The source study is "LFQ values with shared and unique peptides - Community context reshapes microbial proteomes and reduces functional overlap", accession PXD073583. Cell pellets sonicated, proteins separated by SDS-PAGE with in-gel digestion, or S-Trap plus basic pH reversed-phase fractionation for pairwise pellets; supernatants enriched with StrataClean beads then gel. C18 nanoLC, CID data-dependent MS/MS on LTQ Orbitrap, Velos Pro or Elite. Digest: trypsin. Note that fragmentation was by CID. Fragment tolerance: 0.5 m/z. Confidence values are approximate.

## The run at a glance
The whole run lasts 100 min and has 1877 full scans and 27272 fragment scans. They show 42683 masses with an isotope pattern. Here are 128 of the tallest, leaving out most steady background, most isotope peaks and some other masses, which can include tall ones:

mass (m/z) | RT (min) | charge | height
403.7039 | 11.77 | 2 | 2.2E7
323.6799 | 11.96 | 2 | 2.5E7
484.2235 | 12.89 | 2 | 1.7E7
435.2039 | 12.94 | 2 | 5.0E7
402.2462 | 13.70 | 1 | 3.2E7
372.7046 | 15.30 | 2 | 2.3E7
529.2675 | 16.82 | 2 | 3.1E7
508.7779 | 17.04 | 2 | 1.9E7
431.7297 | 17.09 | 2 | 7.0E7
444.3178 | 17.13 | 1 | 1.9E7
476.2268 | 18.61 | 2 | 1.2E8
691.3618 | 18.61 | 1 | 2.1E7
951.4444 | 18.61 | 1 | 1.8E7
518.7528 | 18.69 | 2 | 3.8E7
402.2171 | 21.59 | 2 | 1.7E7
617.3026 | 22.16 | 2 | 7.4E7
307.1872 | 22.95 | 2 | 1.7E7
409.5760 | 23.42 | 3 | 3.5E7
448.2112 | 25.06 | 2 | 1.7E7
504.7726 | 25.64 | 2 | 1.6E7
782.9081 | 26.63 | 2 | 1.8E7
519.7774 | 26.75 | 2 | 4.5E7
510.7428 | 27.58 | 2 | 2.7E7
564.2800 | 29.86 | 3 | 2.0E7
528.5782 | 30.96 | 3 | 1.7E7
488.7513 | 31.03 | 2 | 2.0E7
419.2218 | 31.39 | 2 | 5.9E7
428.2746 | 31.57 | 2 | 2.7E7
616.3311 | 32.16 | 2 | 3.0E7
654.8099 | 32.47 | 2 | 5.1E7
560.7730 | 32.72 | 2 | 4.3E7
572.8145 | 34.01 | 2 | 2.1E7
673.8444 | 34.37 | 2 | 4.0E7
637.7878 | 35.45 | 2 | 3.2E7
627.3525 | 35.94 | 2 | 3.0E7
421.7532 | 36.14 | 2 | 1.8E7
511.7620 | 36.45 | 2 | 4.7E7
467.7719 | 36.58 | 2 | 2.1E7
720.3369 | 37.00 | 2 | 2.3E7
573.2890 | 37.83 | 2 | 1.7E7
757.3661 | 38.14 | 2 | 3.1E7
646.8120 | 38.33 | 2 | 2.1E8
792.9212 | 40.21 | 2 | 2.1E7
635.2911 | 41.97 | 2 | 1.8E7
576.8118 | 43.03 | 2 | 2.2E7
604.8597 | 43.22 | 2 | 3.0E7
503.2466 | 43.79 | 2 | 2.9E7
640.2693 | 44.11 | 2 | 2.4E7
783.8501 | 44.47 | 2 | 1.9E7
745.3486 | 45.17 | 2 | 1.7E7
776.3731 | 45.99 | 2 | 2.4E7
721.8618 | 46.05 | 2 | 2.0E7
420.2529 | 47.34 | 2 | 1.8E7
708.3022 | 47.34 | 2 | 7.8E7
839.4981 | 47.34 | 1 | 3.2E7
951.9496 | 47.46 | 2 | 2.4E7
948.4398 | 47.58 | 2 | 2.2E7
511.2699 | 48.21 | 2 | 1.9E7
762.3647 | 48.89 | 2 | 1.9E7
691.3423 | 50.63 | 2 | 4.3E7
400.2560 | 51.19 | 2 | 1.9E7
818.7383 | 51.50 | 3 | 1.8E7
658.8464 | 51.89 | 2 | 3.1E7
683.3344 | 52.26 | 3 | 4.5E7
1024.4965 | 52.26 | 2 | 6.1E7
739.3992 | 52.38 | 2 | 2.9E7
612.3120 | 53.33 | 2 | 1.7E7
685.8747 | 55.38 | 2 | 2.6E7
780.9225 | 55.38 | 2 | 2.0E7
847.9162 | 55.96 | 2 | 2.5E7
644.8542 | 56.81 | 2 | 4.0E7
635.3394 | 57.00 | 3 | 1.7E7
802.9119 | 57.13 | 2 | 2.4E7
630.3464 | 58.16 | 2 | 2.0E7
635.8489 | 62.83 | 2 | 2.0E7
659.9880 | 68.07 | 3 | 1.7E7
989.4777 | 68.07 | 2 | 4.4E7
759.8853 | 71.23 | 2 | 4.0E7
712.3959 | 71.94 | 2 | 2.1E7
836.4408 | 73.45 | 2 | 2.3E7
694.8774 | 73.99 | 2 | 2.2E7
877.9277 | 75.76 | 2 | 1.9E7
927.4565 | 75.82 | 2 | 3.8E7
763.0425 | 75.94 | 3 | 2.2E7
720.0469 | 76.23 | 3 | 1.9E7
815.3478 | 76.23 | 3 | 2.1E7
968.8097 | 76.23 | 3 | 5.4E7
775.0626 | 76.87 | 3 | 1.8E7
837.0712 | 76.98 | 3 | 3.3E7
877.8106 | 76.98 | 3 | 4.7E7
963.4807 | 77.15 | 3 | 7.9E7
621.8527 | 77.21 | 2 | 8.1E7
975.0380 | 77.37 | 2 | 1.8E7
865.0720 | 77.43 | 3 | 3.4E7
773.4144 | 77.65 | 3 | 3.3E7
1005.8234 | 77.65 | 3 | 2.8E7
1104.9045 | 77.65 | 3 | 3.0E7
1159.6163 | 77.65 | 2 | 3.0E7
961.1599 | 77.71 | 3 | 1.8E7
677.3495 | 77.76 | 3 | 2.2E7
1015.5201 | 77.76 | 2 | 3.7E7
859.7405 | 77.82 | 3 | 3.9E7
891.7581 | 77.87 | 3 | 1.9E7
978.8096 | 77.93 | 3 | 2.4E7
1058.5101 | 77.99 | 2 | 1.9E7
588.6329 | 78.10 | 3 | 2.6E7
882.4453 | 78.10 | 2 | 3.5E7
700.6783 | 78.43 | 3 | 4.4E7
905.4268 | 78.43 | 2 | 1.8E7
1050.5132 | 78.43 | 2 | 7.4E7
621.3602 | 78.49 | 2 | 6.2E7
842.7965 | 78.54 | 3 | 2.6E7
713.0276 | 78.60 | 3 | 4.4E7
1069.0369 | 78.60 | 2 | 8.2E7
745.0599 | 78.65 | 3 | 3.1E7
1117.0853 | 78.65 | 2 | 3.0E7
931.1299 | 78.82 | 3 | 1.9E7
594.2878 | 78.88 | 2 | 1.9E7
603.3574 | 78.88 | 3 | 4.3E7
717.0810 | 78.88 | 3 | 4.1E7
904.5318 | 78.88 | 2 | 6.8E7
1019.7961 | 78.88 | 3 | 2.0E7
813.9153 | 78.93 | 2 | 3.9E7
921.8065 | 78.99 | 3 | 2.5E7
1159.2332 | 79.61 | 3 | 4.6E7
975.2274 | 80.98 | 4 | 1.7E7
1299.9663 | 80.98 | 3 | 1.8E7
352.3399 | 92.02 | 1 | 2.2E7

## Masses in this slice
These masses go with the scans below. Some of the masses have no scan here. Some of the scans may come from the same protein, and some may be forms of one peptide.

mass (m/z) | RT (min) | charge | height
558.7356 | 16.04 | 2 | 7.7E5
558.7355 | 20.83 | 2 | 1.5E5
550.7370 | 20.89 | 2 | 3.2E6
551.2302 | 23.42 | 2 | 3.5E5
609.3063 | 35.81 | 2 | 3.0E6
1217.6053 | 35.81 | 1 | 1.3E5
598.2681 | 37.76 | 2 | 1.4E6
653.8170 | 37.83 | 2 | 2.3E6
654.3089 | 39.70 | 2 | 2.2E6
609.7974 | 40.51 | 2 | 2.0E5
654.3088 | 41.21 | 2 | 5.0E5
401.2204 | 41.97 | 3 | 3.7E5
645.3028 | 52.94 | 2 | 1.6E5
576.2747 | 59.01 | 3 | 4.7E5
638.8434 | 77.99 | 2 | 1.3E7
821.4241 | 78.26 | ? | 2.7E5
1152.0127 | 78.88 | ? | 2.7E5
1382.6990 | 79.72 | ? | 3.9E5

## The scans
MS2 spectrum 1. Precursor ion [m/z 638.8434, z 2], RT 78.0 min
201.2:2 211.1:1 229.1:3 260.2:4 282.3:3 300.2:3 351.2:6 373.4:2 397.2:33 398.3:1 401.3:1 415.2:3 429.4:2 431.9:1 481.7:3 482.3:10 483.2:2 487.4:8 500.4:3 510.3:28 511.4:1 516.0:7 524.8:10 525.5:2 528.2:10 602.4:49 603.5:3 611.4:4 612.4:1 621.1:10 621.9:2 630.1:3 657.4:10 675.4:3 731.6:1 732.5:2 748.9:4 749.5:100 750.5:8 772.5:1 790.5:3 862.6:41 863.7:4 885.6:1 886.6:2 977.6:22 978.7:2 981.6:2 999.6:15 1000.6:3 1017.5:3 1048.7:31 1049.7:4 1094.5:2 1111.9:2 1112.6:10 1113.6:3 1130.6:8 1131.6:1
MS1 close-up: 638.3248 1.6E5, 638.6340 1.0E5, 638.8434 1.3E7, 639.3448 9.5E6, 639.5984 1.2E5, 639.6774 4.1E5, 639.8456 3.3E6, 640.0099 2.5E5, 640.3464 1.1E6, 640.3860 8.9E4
Possible peptides:
#1 EVADLFDNILK | 0.99
Ion assignments: 260.2 y2 +LK, 487.4 y4 +NI, 602.4 y5 +D, 749.5 y6 +F, 862.6 y7 +L, 977.6 y8 +D, 1048.7 y9 +A, 524.8 y9++, 229.1 b2 +EV, 300.2 b3 +A, 415.2 b4 +D, 528.2 b5 +L, 675.4 b6 +F, 790.5 b7 +D, 1017.5 b9 +NI, 1130.6 b10 +L, 516.0 y9-H2O++, 282.3 b3-H2O, 397.2 b4-H2O, 510.3 b5-H2O, 657.4 b6-H2O, 999.6 b9-H2O, 1112.6 b10-H2O, 201.2 a2, 500.4 a5, 398.3 b4-H2O isotope, 511.4 b5-H2O isotope, 603.5 y5 isotope, 750.5 y6 isotope, 863.7 y7 isotope, 978.7 y8 isotope, 1049.7 y9 isotope, 1131.6 b10 isotope

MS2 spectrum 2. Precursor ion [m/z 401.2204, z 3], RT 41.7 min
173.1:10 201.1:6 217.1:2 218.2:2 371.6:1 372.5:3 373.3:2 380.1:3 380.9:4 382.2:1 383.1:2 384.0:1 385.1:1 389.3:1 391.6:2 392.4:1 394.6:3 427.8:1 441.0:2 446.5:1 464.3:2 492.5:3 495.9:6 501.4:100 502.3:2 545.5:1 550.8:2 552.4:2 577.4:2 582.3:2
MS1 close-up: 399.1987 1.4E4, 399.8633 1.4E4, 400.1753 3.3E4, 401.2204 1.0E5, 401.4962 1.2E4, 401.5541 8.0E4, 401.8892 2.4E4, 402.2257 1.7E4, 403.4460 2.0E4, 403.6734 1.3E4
Possible peptides:
#1 TVFDKYTSIK | 0.90
Ion assignments: 501.4 y8++, 550.8 y9++ +V, 201.1 b2 +TV, 173.1 a2

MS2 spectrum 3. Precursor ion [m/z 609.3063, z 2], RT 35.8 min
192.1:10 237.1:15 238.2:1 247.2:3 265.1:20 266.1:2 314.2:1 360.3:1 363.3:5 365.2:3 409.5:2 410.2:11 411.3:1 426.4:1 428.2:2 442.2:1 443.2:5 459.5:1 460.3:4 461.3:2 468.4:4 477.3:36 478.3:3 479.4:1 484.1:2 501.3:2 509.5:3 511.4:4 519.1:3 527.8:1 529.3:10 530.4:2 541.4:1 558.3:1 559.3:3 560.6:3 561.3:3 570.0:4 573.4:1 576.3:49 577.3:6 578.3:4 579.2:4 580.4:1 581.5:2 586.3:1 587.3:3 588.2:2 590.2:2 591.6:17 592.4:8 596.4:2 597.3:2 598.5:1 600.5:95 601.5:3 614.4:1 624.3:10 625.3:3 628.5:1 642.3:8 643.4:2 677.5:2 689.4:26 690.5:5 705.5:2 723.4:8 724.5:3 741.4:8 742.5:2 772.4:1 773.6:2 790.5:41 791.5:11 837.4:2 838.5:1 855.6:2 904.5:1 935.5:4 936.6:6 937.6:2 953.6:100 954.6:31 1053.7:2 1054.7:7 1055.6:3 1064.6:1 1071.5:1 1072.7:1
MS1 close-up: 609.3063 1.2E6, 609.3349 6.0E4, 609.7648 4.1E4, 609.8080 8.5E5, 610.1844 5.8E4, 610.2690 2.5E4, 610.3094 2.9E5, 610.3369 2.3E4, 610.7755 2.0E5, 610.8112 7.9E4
Possible peptides:
#1 YTYTLVNSEK | 0.99
Ion assignments: 363.3 y3 +SEK, 477.3 y4 +N, 576.3 y5 +V, 689.4 y6 +L, 790.5 y7 +T, 953.6 y8 +Y, 265.1 b2 +YT, 529.3 b4 +YT, 642.3 b5 +L, 741.4 b6 +V, 855.6 b7 +N, 460.3 y4-NH3, 559.3 y5-NH3, 935.5 y8-H2O, 247.2 b2-H2O, 410.2 b3-H2O, 511.4 b4-H2O, 624.3 b5-H2O, 723.4 b6-H2O, 237.1 a2, 600.5 p-H2O++, 411.3 b3-H2O isotope, 478.3 y4 isotope, 530.4 b4 isotope, 577.3 y5 isotope, 643.4 b5 isotope, 690.5 y6 isotope, 724.5 b6-H2O isotope, 742.5 b6 isotope, 791.5 y7 isotope, 954.6 y8 isotope

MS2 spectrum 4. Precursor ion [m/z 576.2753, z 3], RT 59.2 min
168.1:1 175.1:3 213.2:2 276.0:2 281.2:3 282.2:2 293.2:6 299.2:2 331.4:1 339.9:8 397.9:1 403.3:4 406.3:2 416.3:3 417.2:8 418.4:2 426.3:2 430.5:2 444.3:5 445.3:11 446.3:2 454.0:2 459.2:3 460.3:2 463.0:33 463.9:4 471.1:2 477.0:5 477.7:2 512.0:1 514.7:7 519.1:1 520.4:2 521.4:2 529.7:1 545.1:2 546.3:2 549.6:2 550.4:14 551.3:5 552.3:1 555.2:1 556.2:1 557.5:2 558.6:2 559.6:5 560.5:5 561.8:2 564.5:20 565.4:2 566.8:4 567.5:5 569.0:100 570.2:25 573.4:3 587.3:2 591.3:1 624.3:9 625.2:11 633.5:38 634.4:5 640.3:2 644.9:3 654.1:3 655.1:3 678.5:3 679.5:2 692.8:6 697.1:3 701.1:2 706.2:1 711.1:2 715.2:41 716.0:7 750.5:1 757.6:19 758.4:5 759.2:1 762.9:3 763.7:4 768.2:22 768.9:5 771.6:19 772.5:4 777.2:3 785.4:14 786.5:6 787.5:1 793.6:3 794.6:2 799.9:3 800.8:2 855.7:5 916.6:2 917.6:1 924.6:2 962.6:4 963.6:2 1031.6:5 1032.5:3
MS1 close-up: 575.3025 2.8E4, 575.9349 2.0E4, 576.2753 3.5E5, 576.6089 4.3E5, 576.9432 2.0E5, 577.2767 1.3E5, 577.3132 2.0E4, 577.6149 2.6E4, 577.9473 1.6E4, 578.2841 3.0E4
Possible peptides:
#1 QGLYEPDMDKFIDR | 0.99
Ion assignments: 175.1 y1 +R, 403.3 y3 +ID, 550.4 y4 +F, 678.5 y5 +K, 463.0 y7++ +MD, 520.4 y8++ +D, 569.0 y9++ +P, 633.5 y10++ +E, 715.2 y11++ +Y, 771.6 y12++ +L, 799.9 y13++ +G, 299.2 b3 +QGL, 624.3 y10-H2O++, 281.2 b3-H2O, 445.3 b4-NH3, 785.4 b7-H2O, 446.3 b4-NH3 isotope, 551.3 y4 isotope, 786.5 b7-H2O isotope

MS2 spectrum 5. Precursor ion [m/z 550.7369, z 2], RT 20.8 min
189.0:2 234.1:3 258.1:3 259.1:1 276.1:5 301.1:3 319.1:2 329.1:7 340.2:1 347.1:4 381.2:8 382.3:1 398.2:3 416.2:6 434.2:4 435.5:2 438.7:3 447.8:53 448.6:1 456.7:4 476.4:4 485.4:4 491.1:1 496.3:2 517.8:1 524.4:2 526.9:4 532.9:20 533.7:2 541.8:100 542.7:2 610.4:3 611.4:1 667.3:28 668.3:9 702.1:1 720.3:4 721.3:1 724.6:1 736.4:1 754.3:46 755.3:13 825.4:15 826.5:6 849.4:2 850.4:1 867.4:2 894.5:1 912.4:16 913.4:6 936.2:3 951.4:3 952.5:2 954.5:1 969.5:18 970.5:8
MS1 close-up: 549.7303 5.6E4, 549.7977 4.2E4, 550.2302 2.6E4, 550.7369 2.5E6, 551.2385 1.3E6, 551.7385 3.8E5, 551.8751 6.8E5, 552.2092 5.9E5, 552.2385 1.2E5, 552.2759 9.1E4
Possible peptides:
#1 MGSASGNDFSK | 0.99
Ion assignments: 234.1 y2 +SK, 381.2 y3 +F, 496.3 y4 +D, 610.4 y5 +N, 667.3 y6 +G, 754.3 y7 +S, 825.4 y8 +A, 912.4 y9 +S, 456.7 y9++, 969.5 y10 +G, 485.4 y10++, 189.0 b2 +MG, 276.1 b3 +S, 347.1 b4 +A, 434.2 b5 +S, 720.3 b8 +GND, 447.8 y9-H2O++, 951.4 y10-H2O, 258.1 b3-H2O, 329.1 b4-H2O, 416.2 b5-H2O, 541.8 p-H2O++, 382.3 y3 isotope, 611.4 y5 isotope, 668.3 y6 isotope, 721.3 b8 isotope, 755.3 y7 isotope, 826.5 y8 isotope, 913.4 y9 isotope, 970.5 y10 isotope

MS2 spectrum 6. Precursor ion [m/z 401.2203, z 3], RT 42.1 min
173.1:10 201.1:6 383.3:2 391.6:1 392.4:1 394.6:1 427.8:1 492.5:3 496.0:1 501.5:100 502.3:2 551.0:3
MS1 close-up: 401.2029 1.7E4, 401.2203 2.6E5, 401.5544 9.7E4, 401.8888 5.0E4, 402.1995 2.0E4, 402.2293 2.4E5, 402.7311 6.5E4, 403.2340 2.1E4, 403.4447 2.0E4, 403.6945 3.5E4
The same precursor as scan 2 and at about the same time. Recurring here: scan 2's b2, y8++ and y9++.
Possible peptides:
#1 TVFDKYTSIK | 0.90
Ion assignments: 501.5 y8++, 551.0 y9++ +V, 201.1 b2 +TV, 492.5 y8-H2O++, 173.1 a2

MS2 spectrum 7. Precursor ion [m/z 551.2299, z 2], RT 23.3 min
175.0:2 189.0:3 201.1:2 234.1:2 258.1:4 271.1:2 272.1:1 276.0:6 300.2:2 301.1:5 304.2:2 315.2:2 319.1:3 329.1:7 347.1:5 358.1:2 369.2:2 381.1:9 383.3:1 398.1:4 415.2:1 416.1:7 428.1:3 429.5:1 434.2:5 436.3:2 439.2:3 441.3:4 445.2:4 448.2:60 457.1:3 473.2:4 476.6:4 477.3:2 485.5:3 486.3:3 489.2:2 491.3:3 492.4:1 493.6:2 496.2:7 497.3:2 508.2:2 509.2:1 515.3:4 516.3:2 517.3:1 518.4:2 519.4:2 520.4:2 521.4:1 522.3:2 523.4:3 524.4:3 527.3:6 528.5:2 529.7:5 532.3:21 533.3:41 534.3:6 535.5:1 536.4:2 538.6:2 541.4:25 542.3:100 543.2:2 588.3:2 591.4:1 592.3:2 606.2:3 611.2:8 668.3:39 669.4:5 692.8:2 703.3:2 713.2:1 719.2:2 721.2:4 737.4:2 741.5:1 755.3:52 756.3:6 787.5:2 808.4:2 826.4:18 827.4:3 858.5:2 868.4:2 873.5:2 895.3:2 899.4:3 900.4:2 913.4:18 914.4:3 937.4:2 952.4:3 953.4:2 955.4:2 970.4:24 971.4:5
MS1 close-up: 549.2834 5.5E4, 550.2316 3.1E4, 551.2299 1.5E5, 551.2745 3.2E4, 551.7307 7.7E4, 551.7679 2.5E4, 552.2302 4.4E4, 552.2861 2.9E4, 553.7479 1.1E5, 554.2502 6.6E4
Against scan 5, the neutral mass is about 0.99 Da heavier. Shared peaks include scan 5's b2, b3, b4, b5, y3 and y4.
Possible peptides:
#1 MGSASGN(+0.98)DFSK | 0.99
Ion assignments: 381.1 y3 +FSK, 496.2 y4 +D, 611.2 y5 +N(+0.98), 668.3 y6 +G, 755.3 y7 +S, 826.4 y8 +A, 913.4 y9 +S, 970.4 y10 +G, 189.0 b2 +MG, 276.0 b3 +S, 347.1 b4 +A, 434.2 b5 +S, 491.3 b6 +G, 606.2 b7 +N(+0.98), 721.2 b8 +D, 808.4 y8-H2O, 895.3 y9-H2O, 448.2 y9-H2O++, 952.4 y10-H2O, 258.1 b3-H2O, 329.1 b4-H2O, 416.1 b5-H2O, 473.2 b6-H2O, 703.3 b8-H2O, 319.1 a4, 542.3 p-H2O++, 492.4 b6 isotope, 497.3 y4 isotope, 669.4 y6 isotope, 756.3 y7 isotope, 827.4 y8 isotope, 914.4 y9 isotope, 971.4 y10 isotope

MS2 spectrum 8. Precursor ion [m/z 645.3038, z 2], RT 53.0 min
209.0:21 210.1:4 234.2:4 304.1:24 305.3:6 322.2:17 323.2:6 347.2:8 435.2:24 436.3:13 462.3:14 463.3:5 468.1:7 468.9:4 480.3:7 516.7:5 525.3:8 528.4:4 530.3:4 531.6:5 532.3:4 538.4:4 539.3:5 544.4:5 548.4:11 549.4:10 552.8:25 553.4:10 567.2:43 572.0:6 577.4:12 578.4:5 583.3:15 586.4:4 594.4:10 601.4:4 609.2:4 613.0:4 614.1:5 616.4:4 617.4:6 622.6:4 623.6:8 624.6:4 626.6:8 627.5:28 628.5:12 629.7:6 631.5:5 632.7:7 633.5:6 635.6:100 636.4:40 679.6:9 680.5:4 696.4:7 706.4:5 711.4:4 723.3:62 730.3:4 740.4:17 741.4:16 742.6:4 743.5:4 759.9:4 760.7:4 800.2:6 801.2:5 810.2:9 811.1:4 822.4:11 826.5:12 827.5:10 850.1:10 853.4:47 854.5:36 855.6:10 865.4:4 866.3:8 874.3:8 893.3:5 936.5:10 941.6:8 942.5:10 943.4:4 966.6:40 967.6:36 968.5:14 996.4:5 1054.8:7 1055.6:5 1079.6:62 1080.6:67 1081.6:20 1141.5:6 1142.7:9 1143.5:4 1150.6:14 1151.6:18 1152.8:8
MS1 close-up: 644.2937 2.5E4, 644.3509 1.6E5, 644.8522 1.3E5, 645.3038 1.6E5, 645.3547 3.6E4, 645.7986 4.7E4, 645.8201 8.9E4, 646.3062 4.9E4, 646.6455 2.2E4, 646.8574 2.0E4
Possible peptides:
#1 (-17.03)-QEINVENGEFK | 0.99
Ion assignments: 480.3 y4, 594.4 y5 +N, 723.3 y6 +E, 822.4 y7 +V, 936.5 y8 +N, 468.1 b4, 567.2 b5 +V, 696.4 b6 +E, 810.2 b7 +N, 996.4 b9 +GE, 462.3 y4-H2O, 706.4 y6-NH3, 811.1 b7 isotope

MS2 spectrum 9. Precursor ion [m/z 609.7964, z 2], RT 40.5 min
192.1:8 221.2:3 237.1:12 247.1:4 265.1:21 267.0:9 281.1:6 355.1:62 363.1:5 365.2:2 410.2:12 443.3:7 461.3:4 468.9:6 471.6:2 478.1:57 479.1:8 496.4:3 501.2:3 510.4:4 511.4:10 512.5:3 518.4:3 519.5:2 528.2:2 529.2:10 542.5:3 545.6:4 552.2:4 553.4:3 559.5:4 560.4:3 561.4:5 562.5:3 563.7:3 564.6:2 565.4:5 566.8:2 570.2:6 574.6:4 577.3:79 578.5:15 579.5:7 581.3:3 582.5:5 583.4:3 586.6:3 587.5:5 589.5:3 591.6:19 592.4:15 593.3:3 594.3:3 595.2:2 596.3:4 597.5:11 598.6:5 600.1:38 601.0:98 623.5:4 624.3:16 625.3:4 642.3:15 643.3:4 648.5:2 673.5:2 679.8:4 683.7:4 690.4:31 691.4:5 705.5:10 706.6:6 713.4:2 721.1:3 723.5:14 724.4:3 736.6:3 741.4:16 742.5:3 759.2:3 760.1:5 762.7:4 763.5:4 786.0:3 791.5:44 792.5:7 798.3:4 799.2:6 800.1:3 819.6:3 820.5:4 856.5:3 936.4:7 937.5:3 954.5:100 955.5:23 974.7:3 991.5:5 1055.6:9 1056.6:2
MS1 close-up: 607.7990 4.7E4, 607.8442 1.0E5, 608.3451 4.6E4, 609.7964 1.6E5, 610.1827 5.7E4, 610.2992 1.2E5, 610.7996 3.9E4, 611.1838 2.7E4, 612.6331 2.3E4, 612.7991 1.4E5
Compared with scan 3, this peptide measures about 0.98 Da heavier. Recurring here: scan 3's b2, b4, b5, b6 and y3.
Possible peptides:
#1 YTYTLVN(+0.98)SEK | 0.99
Ion assignments: 363.1 y3 +SEK, 577.3 y5 +VN(+0.98), 690.4 y6 +L, 791.5 y7 +T, 954.5 y8 +Y, 1055.6 y9 +T, 265.1 b2 +YT, 529.2 b4 +YT, 642.3 b5 +L, 741.4 b6 +V, 856.5 b7 +N(+0.98), 247.1 b2-H2O, 410.2 b3-H2O, 511.4 b4-H2O, 624.3 b5-H2O, 723.5 b6-H2O, 237.1 a2, 478.1 y4 or y8++, 601.0 p-H2O++, 512.5 b4-H2O isotope, 625.3 b5-H2O isotope, 643.3 b5 isotope, 691.4 y6 isotope, 724.4 b6-H2O isotope, 742.5 b6 isotope, 792.5 y7 isotope, 955.5 y8 isotope, 1056.6 y9 isotope

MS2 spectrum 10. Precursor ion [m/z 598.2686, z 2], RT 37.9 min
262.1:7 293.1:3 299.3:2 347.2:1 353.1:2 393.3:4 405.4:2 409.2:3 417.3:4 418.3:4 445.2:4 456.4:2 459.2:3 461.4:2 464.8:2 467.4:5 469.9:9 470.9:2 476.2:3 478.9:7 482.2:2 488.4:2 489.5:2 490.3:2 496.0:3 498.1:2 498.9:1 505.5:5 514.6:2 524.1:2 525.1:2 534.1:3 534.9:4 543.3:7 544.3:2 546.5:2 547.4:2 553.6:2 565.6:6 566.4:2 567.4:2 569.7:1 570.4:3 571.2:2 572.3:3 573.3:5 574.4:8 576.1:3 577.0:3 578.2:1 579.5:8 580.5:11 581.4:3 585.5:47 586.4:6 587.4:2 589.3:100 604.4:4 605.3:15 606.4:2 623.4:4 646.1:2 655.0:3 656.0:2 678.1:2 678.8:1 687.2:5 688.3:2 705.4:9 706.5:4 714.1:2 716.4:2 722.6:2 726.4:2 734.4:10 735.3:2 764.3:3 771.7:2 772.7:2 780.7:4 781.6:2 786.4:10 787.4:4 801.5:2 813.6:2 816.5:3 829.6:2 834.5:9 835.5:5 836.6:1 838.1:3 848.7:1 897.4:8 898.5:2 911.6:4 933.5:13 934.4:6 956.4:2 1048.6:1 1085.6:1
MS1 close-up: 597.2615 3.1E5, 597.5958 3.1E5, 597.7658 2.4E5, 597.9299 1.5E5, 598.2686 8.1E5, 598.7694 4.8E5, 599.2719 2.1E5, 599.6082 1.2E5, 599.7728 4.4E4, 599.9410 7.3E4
Possible peptides:
#1 QGLYEPDMDK | 0.98
Ion assignments: 262.1 y2 +DK, 393.3 y3 +M, 605.3 y5 +PD, 734.4 y6 +E, 897.4 y7 +Y, 299.3 b3 +QGL, 934.4 b8, 716.4 y6-H2O, 445.2 b4-NH3, 573.3 b5-H2O, 574.4 b5-NH3, 786.4 b7-NH3, 589.3 p-H2O++, 606.4 y5 isotope, 735.3 y6 isotope, 787.4 b7-NH3 isotope, 898.5 y7 isotope

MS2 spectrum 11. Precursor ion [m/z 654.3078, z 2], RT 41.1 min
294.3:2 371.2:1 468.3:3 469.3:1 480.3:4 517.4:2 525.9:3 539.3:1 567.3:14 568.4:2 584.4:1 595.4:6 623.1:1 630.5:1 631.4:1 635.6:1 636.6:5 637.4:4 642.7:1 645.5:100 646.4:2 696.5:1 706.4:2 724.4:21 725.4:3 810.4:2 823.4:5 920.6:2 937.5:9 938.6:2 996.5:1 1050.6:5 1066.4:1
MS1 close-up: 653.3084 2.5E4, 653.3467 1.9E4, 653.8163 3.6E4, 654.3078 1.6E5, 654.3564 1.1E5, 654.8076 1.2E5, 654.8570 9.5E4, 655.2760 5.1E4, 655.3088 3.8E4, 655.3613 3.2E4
Possible peptides:
#1 QEINVEN(+0.98)GEFK | 0.98
Ion assignments: 294.3 y2 +FK, 480.3 y4 +GE, 595.4 y5 +N(+0.98), 724.4 y6 +E, 823.4 y7 +V, 937.5 y8 +N, 1050.6 y9 +I, 525.9 y9++, 584.4 b5, 706.4 y6-H2O, 920.6 y8-NH3, 468.3 b4-NH3, 567.3 b5-NH3, 810.4 b7-H2O, 996.5 b9-H2O, 645.5 p-H2O++, 469.3 b4-NH3 isotope, 568.4 b5-NH3 isotope, 725.4 y6 isotope, 938.6 y8 isotope

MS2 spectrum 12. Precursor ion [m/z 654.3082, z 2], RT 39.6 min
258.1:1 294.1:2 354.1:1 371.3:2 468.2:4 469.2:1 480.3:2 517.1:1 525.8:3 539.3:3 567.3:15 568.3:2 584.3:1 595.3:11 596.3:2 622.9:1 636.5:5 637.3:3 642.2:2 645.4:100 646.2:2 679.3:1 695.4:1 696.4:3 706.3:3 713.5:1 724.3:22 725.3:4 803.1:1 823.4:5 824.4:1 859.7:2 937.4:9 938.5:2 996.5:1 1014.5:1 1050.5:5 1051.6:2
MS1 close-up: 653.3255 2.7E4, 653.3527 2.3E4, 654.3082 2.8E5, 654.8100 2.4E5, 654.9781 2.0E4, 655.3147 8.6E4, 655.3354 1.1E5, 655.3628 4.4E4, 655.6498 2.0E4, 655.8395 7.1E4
The same precursor as scan 11, but 2 min earlier. The peaks in common include that scan's y2, y4, y5, y6, y7, y8, y9 and y9++.
Possible peptides:
#1 QEINVEN(+0.98)GEFK | 0.98
Ion assignments: 294.1 y2 +FK, 480.3 y4 +GE, 595.3 y5 +N(+0.98), 724.3 y6 +E, 823.4 y7 +V, 937.4 y8 +N, 1050.5 y9 +I, 525.8 y9++, 1014.5 b9, 706.3 y6-H2O, 468.2 b4-NH3, 567.3 b5-NH3, 696.4 b6-NH3, 645.4 p-H2O++, 469.2 b4-NH3 isotope, 568.3 b5-NH3 isotope, 596.3 y5 isotope, 725.3 y6 isotope, 824.4 y7 isotope, 938.5 y8 isotope, 1051.6 y9 isotope

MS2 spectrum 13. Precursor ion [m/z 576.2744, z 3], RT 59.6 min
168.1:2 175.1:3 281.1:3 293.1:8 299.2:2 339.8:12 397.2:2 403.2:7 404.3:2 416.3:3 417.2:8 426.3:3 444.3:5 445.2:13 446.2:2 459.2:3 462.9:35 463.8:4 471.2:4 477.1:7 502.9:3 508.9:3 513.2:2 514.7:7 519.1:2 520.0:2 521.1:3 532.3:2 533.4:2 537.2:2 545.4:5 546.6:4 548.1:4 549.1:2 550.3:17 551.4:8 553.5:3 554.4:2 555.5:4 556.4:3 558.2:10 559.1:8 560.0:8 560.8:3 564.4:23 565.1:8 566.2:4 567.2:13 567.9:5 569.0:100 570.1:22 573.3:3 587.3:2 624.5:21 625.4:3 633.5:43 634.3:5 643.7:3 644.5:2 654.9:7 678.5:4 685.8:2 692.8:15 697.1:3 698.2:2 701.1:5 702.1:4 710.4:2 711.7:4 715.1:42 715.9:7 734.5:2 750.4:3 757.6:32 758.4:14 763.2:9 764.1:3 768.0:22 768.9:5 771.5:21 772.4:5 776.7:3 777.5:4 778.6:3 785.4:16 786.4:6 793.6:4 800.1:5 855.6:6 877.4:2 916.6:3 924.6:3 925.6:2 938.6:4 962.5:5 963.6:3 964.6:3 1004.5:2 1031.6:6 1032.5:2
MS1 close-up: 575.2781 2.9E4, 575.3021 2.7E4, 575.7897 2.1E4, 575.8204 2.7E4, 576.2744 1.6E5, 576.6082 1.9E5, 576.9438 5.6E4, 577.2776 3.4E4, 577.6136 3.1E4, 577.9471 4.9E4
Same precursor as scan 4 and at about the same time. The peaks in common include that scan's y3, y4, y5, y7++, y9++, y10++, y11++ and y12++.
Possible peptides:
#1 QGLYEPDMDKFIDR | 0.99
Ion assignments: 175.1 y1 +R, 403.2 y3 +ID, 550.3 y4 +F, 678.5 y5 +K, 339.8 y5++, 924.6 y7 +MD, 462.9 y7++, 569.0 y9++ +PD, 633.5 y10++ +E, 715.1 y11++ +Y, 771.5 y12++ +L, 299.2 b3 +QGL, 560.0 y9-H2O++, 624.5 y10-H2O++, 445.2 b4-NH3, 785.4 b7-H2O, 768.0 b13-H2O++, 404.3 y3 isotope, 446.2 b4-NH3 isotope, 551.4 y4 isotope, 786.4 b7-H2O isotope, 925.6 y7 isotope

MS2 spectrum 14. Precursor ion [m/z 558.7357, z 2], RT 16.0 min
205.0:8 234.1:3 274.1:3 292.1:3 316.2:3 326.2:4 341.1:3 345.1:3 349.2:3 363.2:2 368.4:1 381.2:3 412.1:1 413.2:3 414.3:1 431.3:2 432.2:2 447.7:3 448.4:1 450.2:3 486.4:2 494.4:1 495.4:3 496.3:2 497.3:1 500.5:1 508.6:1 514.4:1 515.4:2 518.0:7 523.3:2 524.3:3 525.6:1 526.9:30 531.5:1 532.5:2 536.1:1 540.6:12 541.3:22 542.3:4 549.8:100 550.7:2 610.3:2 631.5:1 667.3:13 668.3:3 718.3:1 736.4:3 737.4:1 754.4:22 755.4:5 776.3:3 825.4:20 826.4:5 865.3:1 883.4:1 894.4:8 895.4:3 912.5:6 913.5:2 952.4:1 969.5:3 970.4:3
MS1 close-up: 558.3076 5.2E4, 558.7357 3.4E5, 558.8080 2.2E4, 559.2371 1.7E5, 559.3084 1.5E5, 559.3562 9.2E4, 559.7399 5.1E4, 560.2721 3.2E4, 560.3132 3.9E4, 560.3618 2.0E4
Relative to scan 5, the neutral mass is about 16.00 Da heavier. The peaks in common include scan 5's y2, y3, y4, y6, y7, y8, y9 and y10. Shifted by that mass: that scan's b2 to 205.0, b3 to 292.1, b5 to 450.2.
Possible peptides:
#1 M(+15.99)GSASGNDFSK | 0.99
Ion assignments: 234.1 y2 +SK, 381.2 y3 +F, 496.3 y4 +D, 667.3 y6 +GN, 754.4 y7 +S, 825.4 y8 +A, 413.2 y8++, 912.5 y9 +S, 969.5 y10 +G, 205.0 b2 +M(+15.99)G, 292.1 b3 +S, 450.2 b5 +AS, 970.4 b10, 894.4 y9-H2O, 274.1 b3-H2O, 345.1 b4-H2O, 549.8 p-H2O++, 668.3 y6 isotope, 755.4 y7 isotope, 826.4 y8 isotope, 913.5 y9 isotope

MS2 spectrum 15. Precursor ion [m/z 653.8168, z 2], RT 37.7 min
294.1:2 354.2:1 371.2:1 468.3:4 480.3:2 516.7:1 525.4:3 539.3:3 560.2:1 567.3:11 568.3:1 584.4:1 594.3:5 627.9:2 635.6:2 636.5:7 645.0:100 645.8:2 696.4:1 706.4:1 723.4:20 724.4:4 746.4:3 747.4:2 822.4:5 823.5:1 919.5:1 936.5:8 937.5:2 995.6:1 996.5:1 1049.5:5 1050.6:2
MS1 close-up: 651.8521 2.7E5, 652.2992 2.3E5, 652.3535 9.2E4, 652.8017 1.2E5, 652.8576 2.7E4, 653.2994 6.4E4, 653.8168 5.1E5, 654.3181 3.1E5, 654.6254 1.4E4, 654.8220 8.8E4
Relative to scan 8, the neutral mass is about 17.03 Da heavier. The peaks in common include scan 8's y4, y5, y6, y7 and y8. Shifted by that mass: scan 8's b5 to 584.4.
Possible peptides:
#1 QEINVENGEFK | 0.99
Ion assignments: 480.3 y4, 594.3 y5 +N, 723.4 y6 +E, 822.4 y7 +V, 936.5 y8 +N, 1049.5 y9 +I, 525.4 y9++, 584.4 b5, 354.2 b3-NH3, 468.3 b4-NH3, 567.3 b5-NH3, 645.0 p-H2O++, 568.3 b5-NH3 isotope, 724.4 y6 isotope, 823.5 y7 isotope, 937.5 y8 isotope, 1050.6 y9 isotope

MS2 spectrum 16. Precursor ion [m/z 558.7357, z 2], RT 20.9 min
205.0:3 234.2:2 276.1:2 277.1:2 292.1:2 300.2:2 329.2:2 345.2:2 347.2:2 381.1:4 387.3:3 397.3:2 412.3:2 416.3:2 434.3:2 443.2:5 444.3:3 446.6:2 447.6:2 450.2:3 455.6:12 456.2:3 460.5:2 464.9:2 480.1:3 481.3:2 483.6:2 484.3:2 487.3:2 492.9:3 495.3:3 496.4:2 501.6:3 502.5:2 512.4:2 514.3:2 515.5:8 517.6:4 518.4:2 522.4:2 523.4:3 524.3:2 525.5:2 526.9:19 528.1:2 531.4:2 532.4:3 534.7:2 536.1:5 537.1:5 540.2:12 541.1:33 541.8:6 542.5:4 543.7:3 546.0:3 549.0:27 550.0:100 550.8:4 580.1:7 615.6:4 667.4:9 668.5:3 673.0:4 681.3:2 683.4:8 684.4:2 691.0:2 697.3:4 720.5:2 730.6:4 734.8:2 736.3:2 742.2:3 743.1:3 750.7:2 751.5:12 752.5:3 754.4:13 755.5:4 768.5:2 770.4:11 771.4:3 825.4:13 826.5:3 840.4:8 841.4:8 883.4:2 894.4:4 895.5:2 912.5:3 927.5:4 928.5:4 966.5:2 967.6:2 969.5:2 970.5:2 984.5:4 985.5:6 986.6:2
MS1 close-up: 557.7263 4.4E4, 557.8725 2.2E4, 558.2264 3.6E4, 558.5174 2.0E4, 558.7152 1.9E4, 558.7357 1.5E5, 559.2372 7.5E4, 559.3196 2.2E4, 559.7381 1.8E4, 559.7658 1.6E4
Same precursor as scan 14, but 5 min later. The peaks in common include scan 14's b2, b3, b5, y6, y7, y8, y9 and y10.
Possible peptides:
#1 M(+15.99)GSASGNDFSK | 0.99
Ion assignments: 667.4 y6, 754.4 y7 +S, 825.4 y8 +A, 912.5 y9 +S, 969.5 y10 +G, 205.0 b2 +M(+15.99)G, 292.1 b3 +S, 450.2 b5 +AS, 894.4 y9-H2O, 345.2 b4-H2O, 550.0 p-H2O++, 668.5 y6 isotope, 755.5 y7 isotope, 826.5 y8 isotope

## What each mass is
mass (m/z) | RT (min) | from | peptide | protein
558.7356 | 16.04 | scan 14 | M(+15.99)GSASGNDFSK | PmbA protein (A0A1M5WJE8)
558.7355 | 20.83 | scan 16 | M(+15.99)GSASGNDFSK | PmbA protein (A0A1M5WJE8)
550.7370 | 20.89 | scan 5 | MGSASGNDFSK | PmbA protein (A0A1M5WJE8)
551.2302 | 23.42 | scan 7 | MGSASGN(+0.98)DFSK | PmbA protein (A0A1M5WJE8)
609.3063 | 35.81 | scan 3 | YTYTLVNSEK | PmbA protein (A0A1M5WJE8)
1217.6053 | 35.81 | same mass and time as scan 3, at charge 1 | YTYTLVNSEK | PmbA protein (A0A1M5WJE8)
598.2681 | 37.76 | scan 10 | QGLYEPDMDK | PmbA protein (A0A1M5WJE8)
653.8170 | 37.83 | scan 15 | QEINVENGEFK | PmbA protein (A0A1M5WJE8)
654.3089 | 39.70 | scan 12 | QEINVEN(+0.98)GEFK | PmbA protein (A0A1M5WJE8)
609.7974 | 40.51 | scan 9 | YTYTLVN(+0.98)SEK | PmbA protein (A0A1M5WJE8)
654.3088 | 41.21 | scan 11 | QEINVEN(+0.98)GEFK | PmbA protein (A0A1M5WJE8)
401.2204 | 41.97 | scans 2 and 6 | TVFDKYTSIK | PmbA protein (A0A1M5WJE8)
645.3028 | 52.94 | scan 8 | (-17.03)-QEINVENGEFK | PmbA protein (A0A1M5WJE8)
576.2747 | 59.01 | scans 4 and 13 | QGLYEPDMDKFIDR | PmbA protein (A0A1M5WJE8)
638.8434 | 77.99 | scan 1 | EVADLFDNILK | PmbA protein (A0A1M5WJE8)
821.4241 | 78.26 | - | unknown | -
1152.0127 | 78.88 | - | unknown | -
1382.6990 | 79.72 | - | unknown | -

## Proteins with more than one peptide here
- Scans 1, 2, 3, 4, 5, 6, 7, 8, 9, 10, 11, 12, 13, 14, 15 and 16: 7 peptides of PmbA protein (SAMN02745229_01035, A0A1M5WJE8, Butyrivibrio fibrisolvens). These scans cover residues 6-16, 23-43, 47-56, 63-73 and 109-122 of its 432 residues.